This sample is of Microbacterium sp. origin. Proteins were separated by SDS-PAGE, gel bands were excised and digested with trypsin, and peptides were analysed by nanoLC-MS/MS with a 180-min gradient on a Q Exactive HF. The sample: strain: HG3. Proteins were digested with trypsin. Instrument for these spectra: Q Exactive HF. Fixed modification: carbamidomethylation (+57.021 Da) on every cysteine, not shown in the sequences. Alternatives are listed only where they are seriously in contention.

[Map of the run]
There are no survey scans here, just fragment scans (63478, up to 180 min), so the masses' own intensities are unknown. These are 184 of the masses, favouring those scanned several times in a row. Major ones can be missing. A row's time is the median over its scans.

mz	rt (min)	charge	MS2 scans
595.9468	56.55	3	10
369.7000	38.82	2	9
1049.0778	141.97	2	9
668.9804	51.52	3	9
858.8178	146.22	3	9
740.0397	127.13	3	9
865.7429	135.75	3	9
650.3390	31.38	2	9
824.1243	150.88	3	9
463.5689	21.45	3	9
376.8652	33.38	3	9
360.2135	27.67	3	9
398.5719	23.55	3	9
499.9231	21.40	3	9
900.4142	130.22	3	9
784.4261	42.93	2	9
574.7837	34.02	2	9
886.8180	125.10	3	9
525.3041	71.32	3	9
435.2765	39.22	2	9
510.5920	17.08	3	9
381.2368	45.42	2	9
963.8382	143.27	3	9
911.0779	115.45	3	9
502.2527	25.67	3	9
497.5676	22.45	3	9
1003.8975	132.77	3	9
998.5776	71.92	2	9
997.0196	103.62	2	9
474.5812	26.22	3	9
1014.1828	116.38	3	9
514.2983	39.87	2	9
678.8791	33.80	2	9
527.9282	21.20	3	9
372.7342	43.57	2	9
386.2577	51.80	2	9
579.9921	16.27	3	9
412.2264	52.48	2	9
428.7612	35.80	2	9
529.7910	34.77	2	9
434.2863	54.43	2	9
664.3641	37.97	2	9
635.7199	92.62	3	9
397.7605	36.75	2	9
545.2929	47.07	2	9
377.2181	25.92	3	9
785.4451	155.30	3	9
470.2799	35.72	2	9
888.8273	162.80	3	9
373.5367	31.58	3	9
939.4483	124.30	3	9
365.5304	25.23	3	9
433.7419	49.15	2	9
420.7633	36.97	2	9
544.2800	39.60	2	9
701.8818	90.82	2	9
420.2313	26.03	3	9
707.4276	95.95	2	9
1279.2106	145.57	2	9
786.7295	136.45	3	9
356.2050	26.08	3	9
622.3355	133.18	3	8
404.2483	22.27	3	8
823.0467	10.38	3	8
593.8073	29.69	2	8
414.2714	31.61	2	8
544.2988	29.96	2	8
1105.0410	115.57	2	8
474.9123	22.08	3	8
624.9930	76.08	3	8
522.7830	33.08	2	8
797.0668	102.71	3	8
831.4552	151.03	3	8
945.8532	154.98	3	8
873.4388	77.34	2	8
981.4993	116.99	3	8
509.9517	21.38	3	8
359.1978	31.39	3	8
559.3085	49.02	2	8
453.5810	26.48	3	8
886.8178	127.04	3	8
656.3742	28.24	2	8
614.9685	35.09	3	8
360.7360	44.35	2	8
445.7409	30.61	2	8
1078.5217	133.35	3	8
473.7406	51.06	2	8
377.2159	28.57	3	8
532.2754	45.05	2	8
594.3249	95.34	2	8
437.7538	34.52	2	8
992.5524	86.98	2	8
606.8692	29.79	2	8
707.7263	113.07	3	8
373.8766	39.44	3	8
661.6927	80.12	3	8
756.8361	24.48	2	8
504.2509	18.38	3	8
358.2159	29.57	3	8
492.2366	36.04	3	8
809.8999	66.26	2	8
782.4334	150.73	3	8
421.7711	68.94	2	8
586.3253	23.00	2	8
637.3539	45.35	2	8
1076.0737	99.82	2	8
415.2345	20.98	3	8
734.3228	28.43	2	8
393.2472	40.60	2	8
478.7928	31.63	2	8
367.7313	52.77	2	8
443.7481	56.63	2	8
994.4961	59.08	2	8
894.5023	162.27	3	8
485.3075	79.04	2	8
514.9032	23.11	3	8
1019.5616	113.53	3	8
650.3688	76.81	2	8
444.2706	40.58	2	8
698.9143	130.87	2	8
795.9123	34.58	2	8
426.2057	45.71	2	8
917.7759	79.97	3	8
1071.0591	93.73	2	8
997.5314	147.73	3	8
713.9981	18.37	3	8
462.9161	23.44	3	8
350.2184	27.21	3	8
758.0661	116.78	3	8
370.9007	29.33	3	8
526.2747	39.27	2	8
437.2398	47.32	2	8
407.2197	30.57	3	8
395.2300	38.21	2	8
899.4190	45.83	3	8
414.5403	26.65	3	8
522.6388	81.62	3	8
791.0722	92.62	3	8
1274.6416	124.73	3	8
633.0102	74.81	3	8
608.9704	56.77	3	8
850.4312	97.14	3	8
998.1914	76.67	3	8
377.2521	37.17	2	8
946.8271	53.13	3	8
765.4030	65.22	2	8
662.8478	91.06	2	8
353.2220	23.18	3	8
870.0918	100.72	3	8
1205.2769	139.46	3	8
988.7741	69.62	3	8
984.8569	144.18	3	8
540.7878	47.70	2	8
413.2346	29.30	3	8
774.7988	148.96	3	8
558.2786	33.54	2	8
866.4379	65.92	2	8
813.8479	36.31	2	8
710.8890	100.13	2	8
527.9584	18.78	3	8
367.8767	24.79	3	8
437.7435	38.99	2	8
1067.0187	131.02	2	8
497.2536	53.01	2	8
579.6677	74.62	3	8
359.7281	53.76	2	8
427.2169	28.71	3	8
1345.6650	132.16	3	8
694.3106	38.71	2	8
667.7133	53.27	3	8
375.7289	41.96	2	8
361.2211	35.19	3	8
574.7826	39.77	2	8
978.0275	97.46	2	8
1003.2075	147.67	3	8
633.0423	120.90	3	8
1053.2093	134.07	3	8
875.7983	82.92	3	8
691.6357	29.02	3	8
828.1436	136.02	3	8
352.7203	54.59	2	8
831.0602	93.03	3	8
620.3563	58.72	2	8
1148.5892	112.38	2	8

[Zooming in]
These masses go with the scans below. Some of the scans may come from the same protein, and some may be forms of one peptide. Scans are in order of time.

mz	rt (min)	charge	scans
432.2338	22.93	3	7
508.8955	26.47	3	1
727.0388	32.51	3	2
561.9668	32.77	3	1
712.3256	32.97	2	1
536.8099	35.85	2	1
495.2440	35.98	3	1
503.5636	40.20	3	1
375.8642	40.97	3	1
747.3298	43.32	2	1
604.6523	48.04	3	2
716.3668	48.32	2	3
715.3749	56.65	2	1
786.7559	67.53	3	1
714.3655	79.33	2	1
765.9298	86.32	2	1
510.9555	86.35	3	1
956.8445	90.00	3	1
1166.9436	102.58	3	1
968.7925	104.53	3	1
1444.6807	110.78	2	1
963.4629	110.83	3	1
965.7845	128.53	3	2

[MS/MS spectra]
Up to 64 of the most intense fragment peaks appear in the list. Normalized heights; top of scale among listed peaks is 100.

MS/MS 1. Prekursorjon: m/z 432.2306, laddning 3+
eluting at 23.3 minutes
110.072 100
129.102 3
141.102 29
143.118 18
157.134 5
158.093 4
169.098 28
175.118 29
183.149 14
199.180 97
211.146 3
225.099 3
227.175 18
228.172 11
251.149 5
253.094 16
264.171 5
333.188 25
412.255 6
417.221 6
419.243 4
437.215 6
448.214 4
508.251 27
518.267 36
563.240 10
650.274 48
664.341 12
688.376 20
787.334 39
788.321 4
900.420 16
Top hit: LIAPLHSDDSAR
P(correct): 0.99
From: 3-phosphoshikimate 1-carboxyvinyltransferase (aroA, A0AAD3X473, Microbacterium maritypicum)
Explained peaks:
110.072 100 = imm(H)
129.102 3 = unassigned
141.102 29 = internal-AP-28
143.118 18 = unassigned
157.134 5 = unassigned
158.093 4 = y1-17
169.098 28 = internal-AP
175.118 29 = y1
183.149 14 = internal-PL-28
199.180 97 = a2
211.146 3 = internal-PL
225.099 3 = internal-HS
227.175 18 = b2
228.172 11 = unassigned
251.149 5 = internal-LH
253.094 16 = unassigned
264.171 5 = unassigned
333.188 25 = y3
412.255 6 = unassigned
417.221 6 = unassigned
419.243 4 = internal-APLH
437.215 6 = unassigned
448.214 4 = y4
508.251 27 = unassigned
518.267 36 = unassigned
563.240 10 = y5
650.274 48 = y6
664.341 12 = unassigned
688.376 20 = unassigned
787.334 39 = y7
788.321 4 = unassigned
900.420 16 = y8
Probably co-isolated: HDIAAVGITNQR (3+, m/z 432.23): b2 253.094, y3 417.221, b4 437.215, b5 508.251, y4 518.267, b7 664.341, y6 688.376

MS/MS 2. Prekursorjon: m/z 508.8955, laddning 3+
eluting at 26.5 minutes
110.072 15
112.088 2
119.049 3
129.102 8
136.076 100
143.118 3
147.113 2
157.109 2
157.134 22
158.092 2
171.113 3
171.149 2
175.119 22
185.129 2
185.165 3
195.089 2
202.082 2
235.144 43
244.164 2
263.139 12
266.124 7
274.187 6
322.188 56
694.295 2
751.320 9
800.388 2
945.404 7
Top hit: YVVAM[Oxidation]GHGCPDFR
P(correct): 0.99
Explained peaks:
110.072 15 = imm(H)
112.088 2 = imm(R-17)
119.049 3 = unassigned
129.102 8 = unassigned
136.076 100 = imm(Y)
143.118 3 = internal-VA-28
147.113 2 = unassigned
157.109 2 = y1-18
157.134 22 = unassigned
158.092 2 = y1-17
171.113 3 = internal-VA
171.149 2 = unassigned
175.119 22 = y1
185.129 2 = unassigned
185.165 3 = unassigned
195.089 2 = internal-GH
202.082 2 = unassigned
235.144 43 = a2
244.164 2 = unassigned
263.139 12 = b2
266.124 7 = unassigned
274.187 6 = unassigned
322.188 56 = y2
694.295 2 = y5
751.320 9 = y6
800.388 2 = unassigned
945.404 7 = y8

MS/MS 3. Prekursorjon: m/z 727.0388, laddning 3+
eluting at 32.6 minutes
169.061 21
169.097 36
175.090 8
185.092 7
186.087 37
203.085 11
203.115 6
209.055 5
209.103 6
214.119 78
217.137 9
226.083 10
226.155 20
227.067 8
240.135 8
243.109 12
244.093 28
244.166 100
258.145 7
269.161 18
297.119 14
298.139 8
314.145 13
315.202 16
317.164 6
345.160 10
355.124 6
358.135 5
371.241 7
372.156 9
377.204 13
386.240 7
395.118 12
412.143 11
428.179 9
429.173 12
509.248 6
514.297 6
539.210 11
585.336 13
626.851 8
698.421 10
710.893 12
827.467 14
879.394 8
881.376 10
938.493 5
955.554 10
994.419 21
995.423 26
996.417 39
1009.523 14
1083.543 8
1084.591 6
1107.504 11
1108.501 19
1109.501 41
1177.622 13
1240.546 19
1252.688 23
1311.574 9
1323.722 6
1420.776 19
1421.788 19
Top hit: ANQDQTTPAPAEKELAQAAPK
P(correct): 0.99
Explained peaks:
169.061 21 = b2-17
169.097 36 = unassigned
175.090 8 = unassigned
185.092 7 = unassigned
186.087 37 = b2
203.085 11 = unassigned
203.115 6 = unassigned
209.055 5 = unassigned
209.103 6 = unassigned
214.119 78 = unassigned
217.137 9 = unassigned
226.083 10 = unassigned
226.155 20 = y2-18
227.067 8 = unassigned
240.135 8 = internal-APA
243.109 12 = unassigned
244.093 28 = unassigned
244.166 100 = y2
258.145 7 = unassigned
269.161 18 = unassigned
297.119 14 = b3-17
298.139 8 = internal-PAE
314.145 13 = b3
315.202 16 = y3
317.164 6 = unassigned
345.160 10 = unassigned
355.124 6 = unassigned
358.135 5 = internal-NQD
371.241 7 = unassigned
372.156 9 = unassigned
377.204 13 = unassigned
386.240 7 = y4
395.118 12 = unassigned
412.143 11 = b4-17
428.179 9 = unassigned
429.173 12 = b4
509.248 6 = unassigned
514.297 6 = y5
539.210 11 = unassigned
585.336 13 = y6
626.851 8 = y12(2+)
698.421 10 = y7
710.893 12 = y14(2+)
827.467 14 = y8
879.394 8 = unassigned
881.376 10 = unassigned
938.493 5 = unassigned
955.554 10 = y9
994.419 21 = unassigned
995.423 26 = unassigned
996.417 39 = unassigned
1009.523 14 = unassigned
1083.543 8 = unassigned
1084.591 6 = y10
1107.504 11 = unassigned
1108.501 19 = unassigned
1109.501 41 = unassigned
1177.622 13 = unassigned
1240.546 19 = unassigned
1252.688 23 = y12
1311.574 9 = unassigned
1323.722 6 = y13
1420.776 19 = y14
1421.788 19 = y14+i
Probably co-isolated: AAAMLDDQQMTEK (2+, m/z 726.33): b3 214.119, b4 345.160, y3 377.204, y8 994.419, y9 1107.504

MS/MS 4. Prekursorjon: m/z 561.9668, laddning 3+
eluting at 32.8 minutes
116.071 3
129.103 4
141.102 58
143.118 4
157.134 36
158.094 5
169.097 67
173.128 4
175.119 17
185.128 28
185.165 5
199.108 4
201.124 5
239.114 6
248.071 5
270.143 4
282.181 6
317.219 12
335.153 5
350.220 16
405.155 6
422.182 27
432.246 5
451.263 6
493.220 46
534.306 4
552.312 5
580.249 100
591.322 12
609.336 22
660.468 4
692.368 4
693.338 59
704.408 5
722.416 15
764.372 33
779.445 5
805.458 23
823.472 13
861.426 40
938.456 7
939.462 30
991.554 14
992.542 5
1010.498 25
Top hit: IVHTTGITPALSASCR
P(correct): 0.99
From: Sugar kinase (PWF71_12175, A0AAJ5SFG2, Microbacterium maritypicum)
Explained peaks:
116.071 3 = unassigned
129.103 4 = unassigned
141.102 58 = internal-PA-28
143.118 4 = unassigned
157.134 36 = internal-AL-28
158.094 5 = y1-17
169.097 67 = internal-PA
173.128 4 = internal-LS-28
175.119 17 = y1
185.128 28 = internal-AL
185.165 5 = a2
199.108 4 = internal-TP
201.124 5 = internal-LS
239.114 6 = internal-HT
248.071 5 = internal-SC
270.143 4 = internal-TPA
282.181 6 = internal-PAL
317.219 12 = unassigned
335.153 5 = y2
350.220 16 = b3
405.155 6 = y3-17
422.182 27 = y3
432.246 5 = unassigned
451.263 6 = b4
493.220 46 = y4
534.306 4 = b5-18
552.312 5 = b5
580.249 100 = y5
591.322 12 = b6-18
609.336 22 = b6
660.468 4 = unassigned
692.368 4 = unassigned
693.338 59 = y6
704.408 5 = b7-18
722.416 15 = b7
764.372 33 = y7
779.445 5 = unassigned
805.458 23 = b8-18
823.472 13 = b8
861.426 40 = y8
938.456 7 = unassigned
939.462 30 = unassigned
991.554 14 = b10
992.542 5 = unassigned
1010.498 25 = unassigned

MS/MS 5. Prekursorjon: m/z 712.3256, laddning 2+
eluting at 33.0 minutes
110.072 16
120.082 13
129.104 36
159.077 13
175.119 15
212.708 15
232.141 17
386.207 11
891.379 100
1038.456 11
Top hit: TGVGAFPSSSDADGR
P(correct): 0.90
Explained peaks:
110.072 16 = unassigned
120.082 13 = imm(F)
129.104 36 = unassigned
159.077 13 = b2
175.119 15 = y1
212.708 15 = unassigned
232.141 17 = y2
386.207 11 = b5
891.379 100 = y9
1038.456 11 = y10

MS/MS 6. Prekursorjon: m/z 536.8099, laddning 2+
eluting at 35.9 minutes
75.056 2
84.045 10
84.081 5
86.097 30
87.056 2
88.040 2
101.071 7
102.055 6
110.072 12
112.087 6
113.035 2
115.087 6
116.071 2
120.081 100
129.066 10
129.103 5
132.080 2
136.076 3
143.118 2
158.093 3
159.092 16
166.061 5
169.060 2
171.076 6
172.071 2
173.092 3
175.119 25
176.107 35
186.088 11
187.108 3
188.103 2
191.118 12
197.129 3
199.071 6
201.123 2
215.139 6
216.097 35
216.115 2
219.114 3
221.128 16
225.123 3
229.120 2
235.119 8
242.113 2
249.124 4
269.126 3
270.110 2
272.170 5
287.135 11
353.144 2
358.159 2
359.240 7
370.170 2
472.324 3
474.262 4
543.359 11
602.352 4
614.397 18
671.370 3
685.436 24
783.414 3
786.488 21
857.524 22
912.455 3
Top hit: TNATAAALIAR
P(correct): 0.99
Explained peaks:
75.056 2 = unassigned
84.045 10 = unassigned
84.081 5 = unassigned
86.097 30 = imm(L/I)
87.056 2 = imm(N)
88.040 2 = unassigned
101.071 7 = unassigned
102.055 6 = unassigned
110.072 12 = unassigned
112.087 6 = imm(R-17)
113.035 2 = unassigned
115.087 6 = unassigned
116.071 2 = unassigned
120.081 100 = unassigned
129.066 10 = unassigned
129.103 5 = unassigned
132.080 2 = unassigned
136.076 3 = unassigned
143.118 2 = unassigned
158.093 3 = y1-17
159.092 16 = unassigned
166.061 5 = unassigned
169.060 2 = unassigned
171.076 6 = unassigned
172.071 2 = unassigned
173.092 3 = unassigned
175.119 25 = y1
176.107 35 = unassigned
186.088 11 = unassigned
187.108 3 = unassigned
188.103 2 = a2
191.118 12 = unassigned
197.129 3 = unassigned
199.071 6 = b2-17
201.123 2 = unassigned
215.139 6 = unassigned
216.097 35 = b2
216.115 2 = unassigned
219.114 3 = unassigned
221.128 16 = unassigned
225.123 3 = unassigned
229.120 2 = unassigned
235.119 8 = unassigned
242.113 2 = unassigned
249.124 4 = unassigned
269.126 3 = b3-18
270.110 2 = b3-17
272.170 5 = unassigned
287.135 11 = b3
353.144 2 = unassigned
358.159 2 = unassigned
359.240 7 = y3
370.170 2 = b4-18
472.324 3 = y4
474.262 4 = unassigned
543.359 11 = y5
602.352 4 = unassigned
614.397 18 = y6
671.370 3 = unassigned
685.436 24 = y7
783.414 3 = unassigned
786.488 21 = y8
857.524 22 = y9
912.455 3 = unassigned

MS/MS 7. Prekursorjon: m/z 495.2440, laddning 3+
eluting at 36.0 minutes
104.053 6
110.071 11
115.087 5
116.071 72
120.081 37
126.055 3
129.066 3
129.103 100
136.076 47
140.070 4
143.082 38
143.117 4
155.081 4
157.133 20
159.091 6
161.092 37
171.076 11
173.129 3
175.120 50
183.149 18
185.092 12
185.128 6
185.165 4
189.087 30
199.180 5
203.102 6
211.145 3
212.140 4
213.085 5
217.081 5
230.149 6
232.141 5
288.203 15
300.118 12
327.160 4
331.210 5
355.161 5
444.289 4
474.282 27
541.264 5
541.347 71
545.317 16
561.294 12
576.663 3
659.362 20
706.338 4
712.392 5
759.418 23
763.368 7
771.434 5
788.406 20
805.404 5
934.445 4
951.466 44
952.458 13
Top hit: STDTKYENAWIR
P(correct): 0.99
Explained peaks:
104.053 6 = unassigned
110.071 11 = unassigned
115.087 5 = unassigned
116.071 72 = unassigned
120.081 37 = unassigned
126.055 3 = unassigned
129.066 3 = unassigned
129.103 100 = unassigned
136.076 47 = imm(Y)
140.070 4 = unassigned
143.082 38 = unassigned
143.117 4 = unassigned
155.081 4 = unassigned
157.133 20 = unassigned
159.091 6 = imm(W)
161.092 37 = a2
171.076 11 = b2-18
173.129 3 = unassigned
175.120 50 = y1
183.149 18 = unassigned
185.092 12 = unassigned
185.128 6 = unassigned
185.165 4 = unassigned
189.087 30 = b2
199.180 5 = unassigned
203.102 6 = unassigned
211.145 3 = unassigned
212.140 4 = unassigned
213.085 5 = unassigned
217.081 5 = unassigned
230.149 6 = unassigned
232.141 5 = unassigned
288.203 15 = y2
300.118 12 = unassigned
327.160 4 = unassigned
331.210 5 = unassigned
355.161 5 = unassigned
444.289 4 = unassigned
474.282 27 = y3
541.264 5 = unassigned
541.347 71 = unassigned
545.317 16 = y4
561.294 12 = unassigned
576.663 3 = unassigned
659.362 20 = y5
706.338 4 = unassigned
712.392 5 = unassigned
759.418 23 = unassigned
763.368 7 = unassigned
771.434 5 = unassigned
788.406 20 = y6
805.404 5 = unassigned
934.445 4 = y7-17
951.466 44 = y7
952.458 13 = unassigned

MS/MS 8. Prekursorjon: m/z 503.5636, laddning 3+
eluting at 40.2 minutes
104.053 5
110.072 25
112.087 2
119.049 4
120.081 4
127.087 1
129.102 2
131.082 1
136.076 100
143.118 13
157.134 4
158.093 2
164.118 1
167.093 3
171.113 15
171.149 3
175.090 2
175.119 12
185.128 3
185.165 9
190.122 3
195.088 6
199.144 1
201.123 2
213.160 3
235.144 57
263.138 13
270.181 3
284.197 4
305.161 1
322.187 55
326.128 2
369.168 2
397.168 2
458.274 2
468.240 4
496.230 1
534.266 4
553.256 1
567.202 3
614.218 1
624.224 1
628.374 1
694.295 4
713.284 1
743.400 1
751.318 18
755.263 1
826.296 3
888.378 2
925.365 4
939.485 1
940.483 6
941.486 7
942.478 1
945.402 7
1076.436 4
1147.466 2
Relative to scan 2, the neutral mass is about 16.00 Da lighter. The peaks in common include that scan's b2, y1, y2, y5, y6 and y8.
Top hit: YVVAMGHGCPDFR
P(correct): 0.99
Explained peaks:
104.053 5 = imm(M)
110.072 25 = imm(H)
112.087 2 = imm(R-17)
119.049 4 = unassigned
120.081 4 = imm(F)
127.087 1 = unassigned
129.102 2 = unassigned
131.082 1 = unassigned
136.076 100 = imm(Y)
143.118 13 = internal-VA-28
157.134 4 = unassigned
158.093 2 = y1-17
164.118 1 = unassigned
167.093 3 = internal-GH-28
171.113 15 = internal-VA
171.149 3 = internal-VV-28
175.090 2 = unassigned
175.119 12 = y1
185.128 3 = unassigned
185.165 9 = unassigned
190.122 3 = unassigned
195.088 6 = internal-GH
199.144 1 = internal-VV
201.123 2 = unassigned
213.160 3 = unassigned
235.144 57 = a2
263.138 13 = b2
270.181 3 = internal-VVA
284.197 4 = unassigned
305.161 1 = y2-17
322.187 55 = y2
326.128 2 = internal-MGH
369.168 2 = unassigned
397.168 2 = internal-AMGH
458.274 2 = unassigned
468.240 4 = unassigned
496.230 1 = unassigned
534.266 4 = y4
553.256 1 = unassigned
567.202 3 = unassigned
614.218 1 = unassigned
624.224 1 = unassigned
628.374 1 = unassigned
694.295 4 = y5
713.284 1 = unassigned
743.400 1 = unassigned
751.318 18 = y6
755.263 1 = unassigned
826.296 3 = unassigned
888.378 2 = y7
925.365 4 = unassigned
939.485 1 = unassigned
940.483 6 = unassigned
941.486 7 = unassigned
942.478 1 = unassigned
945.402 7 = y8
1076.436 4 = y9
1147.466 2 = y10

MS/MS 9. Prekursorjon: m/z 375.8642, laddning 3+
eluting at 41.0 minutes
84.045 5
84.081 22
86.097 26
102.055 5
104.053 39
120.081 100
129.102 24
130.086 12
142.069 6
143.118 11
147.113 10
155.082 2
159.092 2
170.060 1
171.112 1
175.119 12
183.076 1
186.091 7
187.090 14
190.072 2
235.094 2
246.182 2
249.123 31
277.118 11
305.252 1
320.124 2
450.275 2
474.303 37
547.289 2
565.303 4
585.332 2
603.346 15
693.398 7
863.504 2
Top hit: MMGIKDGFVK
P(correct): 0.99
From: NAD(P)H-quinone dehydrogenase (F6W70_15255, A0AAD3ZYS6, Microbacterium maritypicum)
Explained peaks:
84.045 5 = unassigned
84.081 22 = imm(K-17)
86.097 26 = imm(L/I)
102.055 5 = unassigned
104.053 39 = imm(M)
120.081 100 = imm(F)
129.102 24 = y1-18
130.086 12 = y1-17
142.069 6 = unassigned
143.118 11 = internal-GI-28
147.113 10 = y1
155.082 2 = unassigned
159.092 2 = unassigned
170.060 1 = unassigned
171.112 1 = internal-GI
175.119 12 = unassigned
183.076 1 = unassigned
186.091 7 = unassigned
187.090 14 = unassigned
190.072 2 = unassigned
235.094 2 = a2
246.182 2 = y2
249.123 31 = unassigned
277.118 11 = unassigned
305.252 1 = unassigned
320.124 2 = internal-DGF
450.275 2 = y4
474.303 37 = unassigned
547.289 2 = y5-18
565.303 4 = y5
585.332 2 = unassigned
603.346 15 = unassigned
693.398 7 = y6
863.504 2 = y8

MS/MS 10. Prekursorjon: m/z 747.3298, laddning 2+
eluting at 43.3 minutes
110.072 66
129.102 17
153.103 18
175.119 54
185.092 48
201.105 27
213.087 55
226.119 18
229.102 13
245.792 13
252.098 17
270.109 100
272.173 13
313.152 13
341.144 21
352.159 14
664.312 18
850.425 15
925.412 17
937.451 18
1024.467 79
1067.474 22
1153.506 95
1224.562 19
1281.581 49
Top hit: DPGAESSSVYYYR
P(correct): 0.99
From: Sugar kinase (PWF71_12175, A0AAJ5SFG2, Microbacterium maritypicum)
Explained peaks:
110.072 66 = unassigned
129.102 17 = unassigned
153.103 18 = unassigned
175.119 54 = y1
185.092 48 = a2
201.105 27 = unassigned
213.087 55 = b2
226.119 18 = internal-PGA
229.102 13 = unassigned
245.792 13 = unassigned
252.098 17 = b3-18
270.109 100 = b3
272.173 13 = unassigned
313.152 13 = a4
341.144 21 = b4
352.159 14 = unassigned
664.312 18 = y4
850.425 15 = y6
925.412 17 = unassigned
937.451 18 = y7
1024.467 79 = y8
1067.474 22 = unassigned
1153.506 95 = y9
1224.562 19 = y10
1281.581 49 = y11

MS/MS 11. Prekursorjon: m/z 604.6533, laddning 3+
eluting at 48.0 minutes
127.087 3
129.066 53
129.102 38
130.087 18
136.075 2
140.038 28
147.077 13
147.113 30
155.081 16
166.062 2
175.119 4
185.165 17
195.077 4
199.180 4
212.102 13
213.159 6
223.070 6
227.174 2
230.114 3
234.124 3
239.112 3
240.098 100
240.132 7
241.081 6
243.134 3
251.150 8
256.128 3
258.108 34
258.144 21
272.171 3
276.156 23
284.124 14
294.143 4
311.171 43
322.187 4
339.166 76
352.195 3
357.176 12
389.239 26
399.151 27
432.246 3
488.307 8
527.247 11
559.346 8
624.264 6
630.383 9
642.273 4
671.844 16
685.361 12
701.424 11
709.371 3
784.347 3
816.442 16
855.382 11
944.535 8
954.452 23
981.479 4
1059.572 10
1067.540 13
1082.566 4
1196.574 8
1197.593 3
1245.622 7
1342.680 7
Top hit: EQVLPGEDKDAAAVLEK
P(correct): 0.99
From: NAD(P)H-quinone dehydrogenase (F6W70_15255, A0AAD3ZYS6, Microbacterium maritypicum)
Explained peaks:
127.087 3 = internal-PG-28
129.066 53 = unassigned
129.102 38 = y1-18
130.087 18 = y1-17
136.075 2 = unassigned
140.038 28 = unassigned
147.077 13 = unassigned
147.113 30 = y1
155.081 16 = internal-PG
166.062 2 = unassigned
175.119 4 = unassigned
185.165 17 = internal-VL-28
195.077 4 = unassigned
199.180 4 = unassigned
212.102 13 = unassigned
213.159 6 = internal-VL
223.070 6 = unassigned
227.174 2 = unassigned
230.114 3 = a2
234.124 3 = unassigned
239.112 3 = unassigned
240.098 100 = b2-18
240.132 7 = unassigned
241.081 6 = b2-17
243.134 3 = internal-LE
251.150 8 = unassigned
256.128 3 = unassigned
258.108 34 = b2
258.144 21 = y2-18
272.171 3 = unassigned
276.156 23 = y2
284.124 14 = internal-PGE
294.143 4 = unassigned
311.171 43 = unassigned
322.187 4 = unassigned
339.166 76 = b3-18
352.195 3 = unassigned
357.176 12 = b3
389.239 26 = y3
399.151 27 = internal-PGED
432.246 3 = unassigned
488.307 8 = y4
527.247 11 = internal-PGEDK
559.346 8 = y5
624.264 6 = unassigned
630.383 9 = y6
642.273 4 = internal-PGEDKD
671.844 16 = y13(2+)
685.361 12 = unassigned
701.424 11 = y7
709.371 3 = unassigned
784.347 3 = unassigned
816.442 16 = y8
855.382 11 = unassigned
944.535 8 = y9
954.452 23 = unassigned
981.479 4 = unassigned
1059.572 10 = y10
1067.540 13 = unassigned
1082.566 4 = unassigned
1196.574 8 = unassigned
1197.593 3 = unassigned
1245.622 7 = y12
1342.680 7 = y13

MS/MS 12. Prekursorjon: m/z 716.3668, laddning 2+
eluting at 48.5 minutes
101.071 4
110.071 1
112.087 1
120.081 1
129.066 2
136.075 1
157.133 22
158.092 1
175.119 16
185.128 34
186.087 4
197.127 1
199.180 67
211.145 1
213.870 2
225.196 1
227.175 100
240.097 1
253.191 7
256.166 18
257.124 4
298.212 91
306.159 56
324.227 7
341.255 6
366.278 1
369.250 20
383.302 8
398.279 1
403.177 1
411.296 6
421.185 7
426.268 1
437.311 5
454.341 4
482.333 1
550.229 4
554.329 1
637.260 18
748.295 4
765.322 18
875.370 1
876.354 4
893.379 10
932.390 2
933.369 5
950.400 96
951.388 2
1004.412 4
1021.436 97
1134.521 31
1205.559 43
Top hit: LLALAGQQSEDMR
P(correct): 0.99
From: NAD(P)H-quinone dehydrogenase (F6W70_15255, A0AAD3ZYS6, Microbacterium maritypicum)
Explained peaks:
101.071 4 = imm(Q)
110.071 1 = unassigned
112.087 1 = imm(R-17)
120.081 1 = unassigned
129.066 2 = internal-AG
136.075 1 = unassigned
157.133 22 = internal-LA-28
158.092 1 = y1-17
175.119 16 = y1
185.128 34 = internal-LA
186.087 4 = internal-GQ
197.127 1 = unassigned
199.180 67 = a2
211.145 1 = unassigned
213.870 2 = unassigned
225.196 1 = unassigned
227.175 100 = b2
240.097 1 = unassigned
253.191 7 = unassigned
256.166 18 = internal-ALA
257.124 4 = internal-QQ
298.212 91 = b3
306.159 56 = y2
324.227 7 = unassigned
341.255 6 = unassigned
366.278 1 = unassigned
369.250 20 = internal-LALA
383.302 8 = a4
398.279 1 = unassigned
403.177 1 = y3-18
411.296 6 = b4
421.185 7 = y3
426.268 1 = unassigned
437.311 5 = unassigned
454.341 4 = a5
482.333 1 = b5
550.229 4 = y4
554.329 1 = unassigned
637.260 18 = y5
748.295 4 = y6-17
765.322 18 = y6
875.370 1 = y7-18
876.354 4 = y7-17
893.379 10 = y7
932.390 2 = y8-18
933.369 5 = y8-17
950.400 96 = y8
951.388 2 = unassigned
1004.412 4 = y9-17
1021.436 97 = y9
1134.521 31 = y10
1205.559 43 = y11

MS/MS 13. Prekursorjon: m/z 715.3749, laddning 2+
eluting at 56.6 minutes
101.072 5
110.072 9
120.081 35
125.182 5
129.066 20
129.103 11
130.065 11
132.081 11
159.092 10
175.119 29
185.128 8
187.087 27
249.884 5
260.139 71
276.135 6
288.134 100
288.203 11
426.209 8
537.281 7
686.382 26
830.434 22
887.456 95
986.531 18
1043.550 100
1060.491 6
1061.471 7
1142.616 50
Top hit: TWVGVGGSPESVVR
P(correct): 0.99
From: Oxidoreductase (MLI01_18640, A0A4Y4B859, Microbacterium maritypicum)
Explained peaks:
101.072 5 = unassigned
110.072 9 = unassigned
120.081 35 = unassigned
125.182 5 = unassigned
129.066 20 = unassigned
129.103 11 = unassigned
130.065 11 = unassigned
132.081 11 = unassigned
159.092 10 = imm(W)
175.119 29 = y1
185.128 8 = unassigned
187.087 27 = unassigned
249.884 5 = unassigned
260.139 71 = a2
276.135 6 = unassigned
288.134 100 = b2
288.203 11 = unassigned
426.209 8 = b4-18
537.281 7 = unassigned
686.382 26 = y6
830.434 22 = y8
887.456 95 = y9
986.531 18 = y10
1043.550 100 = y11
1060.491 6 = unassigned
1061.471 7 = unassigned
1142.616 50 = y12

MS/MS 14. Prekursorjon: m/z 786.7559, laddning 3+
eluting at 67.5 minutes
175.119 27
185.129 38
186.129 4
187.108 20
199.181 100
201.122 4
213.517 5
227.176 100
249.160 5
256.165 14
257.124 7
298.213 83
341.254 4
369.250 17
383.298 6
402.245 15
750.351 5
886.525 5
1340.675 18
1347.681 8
Compared with scan 12, the neutral mass is about 926.53 Da heavier. Recurring here: scan 12's b2, b3 and y1.
Top hit: LLALAGQQSEDM[Oxidation]RATLLEAGVR
P(correct): 0.60
From: NAD(P)H-quinone dehydrogenase (F6W70_15255, A0AAD3ZYS6, Microbacterium maritypicum), if the peptide is right
Explained peaks:
175.119 27 = y1
185.129 38 = internal-LA
186.129 4 = unassigned
187.108 20 = unassigned
199.181 100 = a2
201.122 4 = unassigned
213.517 5 = unassigned
227.176 100 = b2
249.160 5 = unassigned
256.165 14 = internal-ALA
257.124 7 = internal-QQ
298.213 83 = b3
341.254 4 = unassigned
369.250 17 = internal-LALA
383.298 6 = unassigned
402.245 15 = y4
750.351 5 = unassigned
886.525 5 = unassigned
1340.675 18 = unassigned
1347.681 8 = unassigned

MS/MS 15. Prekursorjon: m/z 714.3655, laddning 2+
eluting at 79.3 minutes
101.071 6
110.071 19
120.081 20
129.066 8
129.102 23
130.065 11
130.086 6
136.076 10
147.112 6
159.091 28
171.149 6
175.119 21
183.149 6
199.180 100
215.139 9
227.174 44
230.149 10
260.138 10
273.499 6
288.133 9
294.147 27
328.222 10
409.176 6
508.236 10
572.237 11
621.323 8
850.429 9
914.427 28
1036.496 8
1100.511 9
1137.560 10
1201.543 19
Top hit: ILTWTQLYDM[Oxidation]K
P(correct): 0.99
From: NAD(P)H-quinone dehydrogenase (F6W70_15255, A0AAD3ZYS6, Microbacterium maritypicum)
Explained peaks:
101.071 6 = imm(Q)
110.071 19 = unassigned
120.081 20 = unassigned
129.066 8 = unassigned
129.102 23 = y1-18
130.065 11 = unassigned
130.086 6 = y1-17
136.076 10 = imm(Y)
147.112 6 = y1
159.091 28 = imm(W)
171.149 6 = unassigned
175.119 21 = unassigned
183.149 6 = unassigned
199.180 100 = a2
215.139 9 = internal-LT
227.174 44 = b2
230.149 10 = y2-64
260.138 10 = internal-TW-28
273.499 6 = unassigned
288.133 9 = internal-TW
294.147 27 = y2
328.222 10 = b3
409.176 6 = y3
508.236 10 = y4-64
572.237 11 = y4
621.323 8 = y5-64
850.429 9 = y7-64
914.427 28 = y7
1036.496 8 = unassigned
1100.511 9 = y8
1137.560 10 = y9-64
1201.543 19 = y9

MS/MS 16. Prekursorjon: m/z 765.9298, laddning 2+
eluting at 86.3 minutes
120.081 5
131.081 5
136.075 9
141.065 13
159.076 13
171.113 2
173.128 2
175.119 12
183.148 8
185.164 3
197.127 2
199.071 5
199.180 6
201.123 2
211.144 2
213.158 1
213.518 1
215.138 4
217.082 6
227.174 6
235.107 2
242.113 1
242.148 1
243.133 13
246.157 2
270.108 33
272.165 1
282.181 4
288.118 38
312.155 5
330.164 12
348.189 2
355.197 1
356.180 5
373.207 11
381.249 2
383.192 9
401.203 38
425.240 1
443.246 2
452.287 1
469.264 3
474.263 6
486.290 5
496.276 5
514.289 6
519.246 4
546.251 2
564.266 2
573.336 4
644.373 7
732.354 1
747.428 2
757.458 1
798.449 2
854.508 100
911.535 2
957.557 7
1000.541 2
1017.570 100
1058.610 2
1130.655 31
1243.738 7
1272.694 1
Top hit: ASELIYPIAVAVER
P(correct): 0.99
From: NAD(P)H-quinone dehydrogenase (F6W70_15255, A0AAD3ZYS6, Microbacterium maritypicum)
Explained peaks:
120.081 5 = unassigned
131.081 5 = a2
136.075 9 = imm(Y)
141.065 13 = b2-18
159.076 13 = b2
171.113 2 = internal-AV
173.128 2 = unassigned
175.119 12 = y1
183.148 8 = internal-PI-28
185.164 3 = unassigned
197.127 2 = unassigned
199.071 5 = internal-SE-18
199.180 6 = internal-LI-28
201.123 2 = unassigned
211.144 2 = internal-PI
213.158 1 = unassigned
213.518 1 = unassigned
215.138 4 = internal-EL-28
217.082 6 = internal-SE
227.174 6 = internal-LI
235.107 2 = unassigned
242.113 1 = unassigned
242.148 1 = internal-AVA
243.133 13 = internal-EL
246.157 2 = unassigned
270.108 33 = b3-18
272.165 1 = unassigned
282.181 4 = internal-PIA
288.118 38 = b3
312.155 5 = internal-SEL-18
330.164 12 = internal-SEL
348.189 2 = unassigned
355.197 1 = unassigned
356.180 5 = unassigned
373.207 11 = a4
381.249 2 = internal-PIAV
383.192 9 = b4-18
401.203 38 = b4
425.240 1 = unassigned
443.246 2 = internal-SELI
452.287 1 = internal-PIAVA
469.264 3 = unassigned
474.263 6 = y4
486.290 5 = a5
496.276 5 = b5-18
514.289 6 = b5
519.246 4 = unassigned
546.251 2 = unassigned
564.266 2 = unassigned
573.336 4 = y5
644.373 7 = y6
732.354 1 = unassigned
747.428 2 = unassigned
757.458 1 = y7
798.449 2 = unassigned
854.508 100 = y8
911.535 2 = unassigned
957.557 7 = unassigned
1000.541 2 = y9-17
1017.570 100 = y9
1058.610 2 = unassigned
1130.655 31 = y10
1243.738 7 = y11
1272.694 1 = unassigned

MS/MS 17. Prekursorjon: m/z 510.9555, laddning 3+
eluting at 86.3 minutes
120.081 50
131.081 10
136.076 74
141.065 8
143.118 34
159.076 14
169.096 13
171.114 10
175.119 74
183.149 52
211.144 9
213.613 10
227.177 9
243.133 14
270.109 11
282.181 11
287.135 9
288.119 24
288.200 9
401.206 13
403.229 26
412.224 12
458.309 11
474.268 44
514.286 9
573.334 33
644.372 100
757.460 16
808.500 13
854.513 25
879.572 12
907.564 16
The same neutral mass as scan 16, in a different charge state and at about the same time. The peaks in common include that scan's b4, b5, y1, y4, y5, y6, y7 and y8.
Top hit: ASELIYPIAVAVER
P(correct): 0.99
From: NAD(P)H-quinone dehydrogenase (F6W70_15255, A0AAD3ZYS6, Microbacterium maritypicum)
Explained peaks:
120.081 50 = unassigned
131.081 10 = a2
136.076 74 = imm(Y)
141.065 8 = b2-18
143.118 34 = internal-AV-28
159.076 14 = b2
169.096 13 = unassigned
171.114 10 = internal-AV
175.119 74 = y1
183.149 52 = internal-PI-28
211.144 9 = internal-PI
213.613 10 = unassigned
227.177 9 = internal-LI
243.133 14 = internal-EL
270.109 11 = b3-18
282.181 11 = internal-PIA
287.135 9 = y2-17
288.119 24 = b3
288.200 9 = unassigned
401.206 13 = b4
403.229 26 = y3
412.224 12 = unassigned
458.309 11 = unassigned
474.268 44 = y4
514.286 9 = b5
573.334 33 = y5
644.372 100 = y6
757.460 16 = y7
808.500 13 = unassigned
854.513 25 = y8
879.572 12 = unassigned
907.564 16 = unassigned

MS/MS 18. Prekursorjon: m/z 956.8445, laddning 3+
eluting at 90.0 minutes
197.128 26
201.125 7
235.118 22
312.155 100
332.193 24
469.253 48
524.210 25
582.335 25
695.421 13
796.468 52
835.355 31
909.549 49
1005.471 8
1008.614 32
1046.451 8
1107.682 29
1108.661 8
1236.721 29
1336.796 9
Top hit: no confident match

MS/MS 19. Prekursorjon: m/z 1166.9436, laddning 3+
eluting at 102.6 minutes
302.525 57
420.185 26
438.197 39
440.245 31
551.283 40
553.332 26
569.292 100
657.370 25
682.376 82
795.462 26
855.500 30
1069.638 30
Top hit: LEGPTAIIVSTGQGGTDFDRVEADTIVVAVGASPR
P(correct): 0.60
From: NAD(P)H-quinone dehydrogenase (F6W70_15255, A0AAD3ZYS6, Microbacterium maritypicum), if the peptide is right
Explained peaks:
302.525 57 = unassigned
420.185 26 = unassigned
438.197 39 = unassigned
440.245 31 = unassigned
551.283 40 = b6-18
553.332 26 = unassigned
569.292 100 = b6
657.370 25 = y7
682.376 82 = b7
795.462 26 = b8
855.500 30 = y9
1069.638 30 = y11

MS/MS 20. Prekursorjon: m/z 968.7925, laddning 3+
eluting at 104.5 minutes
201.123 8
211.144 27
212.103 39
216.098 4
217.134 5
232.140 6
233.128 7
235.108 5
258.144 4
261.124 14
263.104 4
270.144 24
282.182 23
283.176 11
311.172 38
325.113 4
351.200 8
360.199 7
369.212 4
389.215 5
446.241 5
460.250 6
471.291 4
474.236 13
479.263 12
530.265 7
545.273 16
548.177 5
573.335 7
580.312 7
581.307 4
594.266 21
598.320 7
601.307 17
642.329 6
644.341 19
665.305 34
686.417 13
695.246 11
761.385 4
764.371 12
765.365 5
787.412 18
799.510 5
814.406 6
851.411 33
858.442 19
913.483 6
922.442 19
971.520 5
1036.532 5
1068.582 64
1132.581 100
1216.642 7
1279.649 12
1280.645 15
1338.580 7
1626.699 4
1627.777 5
Top hit: TSVPNVYAVGDCTNFFPLASVASM[Oxidation]QGR
P(correct): 0.90
From: NAD(P)H-quinone dehydrogenase (F6W70_15255, A0AAD3ZYS6, Microbacterium maritypicum)
Explained peaks:
201.123 8 = unassigned
211.144 27 = unassigned
212.103 39 = unassigned
216.098 4 = unassigned
217.134 5 = unassigned
232.140 6 = y2
233.128 7 = unassigned
235.108 5 = unassigned
258.144 4 = internal-ASV
261.124 14 = unassigned
263.104 4 = unassigned
270.144 24 = b3-18
282.182 23 = internal-PLA
283.176 11 = unassigned
311.172 38 = internal-VPN
325.113 4 = unassigned
351.200 8 = unassigned
360.199 7 = y3
369.212 4 = internal-PLAS
389.215 5 = unassigned
446.241 5 = unassigned
460.250 6 = unassigned
471.291 4 = unassigned
474.236 13 = internal-PNVY
479.263 12 = unassigned
530.265 7 = y5-64
545.273 16 = internal-PNVYA
548.177 5 = unassigned
573.335 7 = unassigned
580.312 7 = b6-18
581.307 4 = unassigned
594.266 21 = y5
598.320 7 = b6
601.307 17 = y6-64
642.329 6 = unassigned
644.341 19 = internal-PNVYAV
665.305 34 = y6
686.417 13 = unassigned
695.246 11 = unassigned
761.385 4 = b7
764.371 12 = y7
765.365 5 = unassigned
787.412 18 = y8-64
799.510 5 = unassigned
814.406 6 = b8-18
851.411 33 = y8
858.442 19 = y9-64
913.483 6 = b9-18
922.442 19 = y9
971.520 5 = unassigned
1036.532 5 = unassigned
1068.582 64 = y11-64
1132.581 100 = y11
1216.642 7 = unassigned
1279.649 12 = y12
1280.645 15 = y12+i
1338.580 7 = unassigned
1626.699 4 = unassigned
1627.777 5 = unassigned

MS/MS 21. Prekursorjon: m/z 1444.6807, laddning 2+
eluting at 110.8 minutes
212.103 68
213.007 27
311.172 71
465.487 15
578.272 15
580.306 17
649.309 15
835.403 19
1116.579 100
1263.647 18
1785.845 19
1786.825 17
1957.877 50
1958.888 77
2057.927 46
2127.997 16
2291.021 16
Relative to scan 20, this peptide measures about 16.01 Da lighter. Shifted by that mass: that scan's y6 to 649.309, y8 to 835.403, y11 to 1116.579, y12 to 1263.647.
Top hit: TSVPNVYAVGDCTNFFPLASVASMQGR
P(correct): 0.90
From: NAD(P)H-quinone dehydrogenase (F6W70_15255, A0AAD3ZYS6, Microbacterium maritypicum)
Explained peaks:
212.103 68 = internal-PN
213.007 27 = unassigned
311.172 71 = internal-VPN
465.487 15 = unassigned
578.272 15 = y5
580.306 17 = b6-18
649.309 15 = y6
835.403 19 = y8
1116.579 100 = y11
1263.647 18 = y12
1785.845 19 = y16
1786.825 17 = unassigned
1957.877 50 = y18
1958.888 77 = y18+i
2057.927 46 = unassigned
2127.997 16 = y20
2291.021 16 = y21

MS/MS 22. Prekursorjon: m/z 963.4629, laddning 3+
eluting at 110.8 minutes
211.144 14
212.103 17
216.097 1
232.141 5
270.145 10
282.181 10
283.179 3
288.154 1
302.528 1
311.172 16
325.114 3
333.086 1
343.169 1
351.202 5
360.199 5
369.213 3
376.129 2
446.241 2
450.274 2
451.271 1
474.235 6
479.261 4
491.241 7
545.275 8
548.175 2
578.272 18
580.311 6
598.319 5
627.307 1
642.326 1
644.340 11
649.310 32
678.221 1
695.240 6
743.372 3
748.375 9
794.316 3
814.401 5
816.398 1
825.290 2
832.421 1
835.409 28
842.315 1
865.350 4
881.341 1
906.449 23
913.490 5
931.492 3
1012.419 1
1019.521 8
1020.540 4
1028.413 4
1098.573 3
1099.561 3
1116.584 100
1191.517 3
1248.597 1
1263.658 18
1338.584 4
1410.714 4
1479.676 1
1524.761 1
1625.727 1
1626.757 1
Same neutral mass as scan 21, at another charge and at about the same time. Recurring here: that scan's y5, y6, y8, y11 and y12.
Top hit: TSVPNVYAVGDCTNFFPLASVASMQGR
P(correct): 0.99
From: NAD(P)H-quinone dehydrogenase (F6W70_15255, A0AAD3ZYS6, Microbacterium maritypicum)
Explained peaks:
211.144 14 = internal-PL
212.103 17 = internal-PN
216.097 1 = internal-TN
232.141 5 = y2
270.145 10 = b3-18
282.181 10 = internal-PLA
283.179 3 = unassigned
288.154 1 = b3
302.528 1 = unassigned
311.172 16 = internal-VPN
325.114 3 = unassigned
333.086 1 = internal-GDC
343.169 1 = y3-17
351.202 5 = unassigned
360.199 5 = y3
369.213 3 = internal-PLAS
376.129 2 = internal-CTN
446.241 2 = unassigned
450.274 2 = unassigned
451.271 1 = unassigned
474.235 6 = internal-PNVY
479.261 4 = unassigned
491.241 7 = y4
545.275 8 = internal-PNVYA
548.175 2 = unassigned
578.272 18 = y5
580.311 6 = b6-18
598.319 5 = b6
627.307 1 = unassigned
642.326 1 = unassigned
644.340 11 = internal-PNVYAV
649.310 32 = y6
678.221 1 = unassigned
695.240 6 = unassigned
743.372 3 = b7-18
748.375 9 = y7
794.316 3 = unassigned
814.401 5 = b8-18
816.398 1 = unassigned
825.290 2 = unassigned
832.421 1 = b8
835.409 28 = y8
842.315 1 = unassigned
865.350 4 = unassigned
881.341 1 = unassigned
906.449 23 = y9
913.490 5 = b9-18
931.492 3 = b9
1012.419 1 = unassigned
1019.521 8 = y10
1020.540 4 = unassigned
1028.413 4 = unassigned
1098.573 3 = y11-18
1099.561 3 = y11-17
1116.584 100 = y11
1191.517 3 = unassigned
1248.597 1 = unassigned
1263.658 18 = y12
1338.584 4 = unassigned
1410.714 4 = y13
1479.676 1 = unassigned
1524.761 1 = y14
1625.727 1 = b15
1626.757 1 = unassigned

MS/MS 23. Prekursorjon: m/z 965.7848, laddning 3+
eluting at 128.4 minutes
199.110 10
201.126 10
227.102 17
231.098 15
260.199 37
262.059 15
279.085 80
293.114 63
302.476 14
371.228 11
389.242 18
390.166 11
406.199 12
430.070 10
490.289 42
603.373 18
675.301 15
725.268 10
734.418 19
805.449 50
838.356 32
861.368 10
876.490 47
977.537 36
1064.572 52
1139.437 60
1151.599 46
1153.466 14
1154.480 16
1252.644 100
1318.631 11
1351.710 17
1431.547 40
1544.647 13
Top hit: MM[Oxidation]PEYGLDGEYELVTSSTAAMLTELK
P(correct): 0.65
Lower-ranked matches: M[Oxidation]MPEYGLDGEYELVTSSTAAMLTELK - 0.30
Explained peaks for the first candidate:
199.110 10 = internal-PE-28
201.126 10 = internal-VT
227.102 17 = internal-PE
231.098 15 = internal-TE
260.199 37 = y2
262.059 15 = unassigned
279.085 80 = b2
293.114 63 = internal-EY
302.476 14 = unassigned
371.228 11 = y3-18
389.242 18 = y3
390.166 11 = internal-PEY
406.199 12 = internal-YEL
430.070 10 = unassigned
490.289 42 = y4
603.373 18 = y5
675.301 15 = internal-PEYGLD
725.268 10 = b6
734.418 19 = y6
805.449 50 = y7
838.356 32 = b7
861.368 10 = unassigned
876.490 47 = y8
977.537 36 = y9
1064.572 52 = y10
1139.437 60 = b10
1151.599 46 = y11
1153.466 14 = unassigned
1154.480 16 = unassigned
1252.644 100 = y12
1318.631 11 = unassigned
1351.710 17 = y13
1431.547 40 = b12
1544.647 13 = b13

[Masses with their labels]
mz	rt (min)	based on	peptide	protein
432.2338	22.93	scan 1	LIAPLHSDDSAR	aroA
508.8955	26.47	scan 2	YVVAM[Oxidation]GHGCPDFR	-
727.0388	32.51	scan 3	ANQDQTTPAPAEKELAQAAPK	-
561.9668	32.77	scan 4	IVHTTGITPALSASCR	Sugar kinase (A0AAJ5SFG2)
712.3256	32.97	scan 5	TGVGAFPSSSDADGR	-
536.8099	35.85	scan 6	TNATAAALIAR	-
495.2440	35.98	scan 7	STDTKYENAWIR	-
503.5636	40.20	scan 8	YVVAMGHGCPDFR	-
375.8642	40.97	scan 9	MMGIKDGFVK	NAD(P)H-quinone dehydrogenase (A0AAD3ZYS6)
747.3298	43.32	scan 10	DPGAESSSVYYYR	Sugar kinase (A0AAJ5SFG2)
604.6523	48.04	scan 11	EQVLPGEDKDAAAVLEK	NAD(P)H-quinone dehydrogenase (A0AAD3ZYS6)
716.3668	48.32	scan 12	LLALAGQQSEDMR	NAD(P)H-quinone dehydrogenase (A0AAD3ZYS6)
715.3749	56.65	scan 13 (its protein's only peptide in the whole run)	TWVGVGGSPESVVR	Oxidoreductase (A0A4Y4B859) (rests on one peptide)
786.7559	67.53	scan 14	LLALAGQQSEDM[Oxidation]RATLLEAGVR (uncertain)	NAD(P)H-quinone dehydrogenase (A0AAD3ZYS6), if the peptide is right
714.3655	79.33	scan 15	ILTWTQLYDM[Oxidation]K	NAD(P)H-quinone dehydrogenase (A0AAD3ZYS6)
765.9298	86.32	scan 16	ASELIYPIAVAVER	NAD(P)H-quinone dehydrogenase (A0AAD3ZYS6)
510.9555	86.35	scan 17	ASELIYPIAVAVER	NAD(P)H-quinone dehydrogenase (A0AAD3ZYS6)
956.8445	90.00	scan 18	unknown	-
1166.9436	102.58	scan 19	LEGPTAIIVSTGQGGTDFDRVEADTIVVAVGASPR (uncertain)	NAD(P)H-quinone dehydrogenase (A0AAD3ZYS6), if the peptide is right
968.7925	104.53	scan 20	TSVPNVYAVGDCTNFFPLASVASM[Oxidation]QGR	NAD(P)H-quinone dehydrogenase (A0AAD3ZYS6)
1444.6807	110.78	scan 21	TSVPNVYAVGDCTNFFPLASVASMQGR	NAD(P)H-quinone dehydrogenase (A0AAD3ZYS6)
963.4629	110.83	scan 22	TSVPNVYAVGDCTNFFPLASVASMQGR	NAD(P)H-quinone dehydrogenase (A0AAD3ZYS6)
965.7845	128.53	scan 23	MM[Oxidation]PEYGLDGEYELVTSSTAAMLTELK (site uncertain)	-

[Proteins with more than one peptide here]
- Scans 4 and 10: 2 peptides of Sugar kinase (PWF71_12175, A0AAJ5SFG2, Microbacterium maritypicum). These scans cover residues 99-111 and 134-149 of its 305 residues.
- Scans 9, 11, 12, 15, 16, 17, 20, 21 and 22: 6 peptides of NAD(P)H-quinone dehydrogenase (F6W70_15255, A0AAD3ZYS6, Microbacterium maritypicum). These scans cover residues 106-118, 181-191, 227-243, 319-345, 406-415 and 435-448 of its 482 residues. Scans 14 and 19 may belong here too.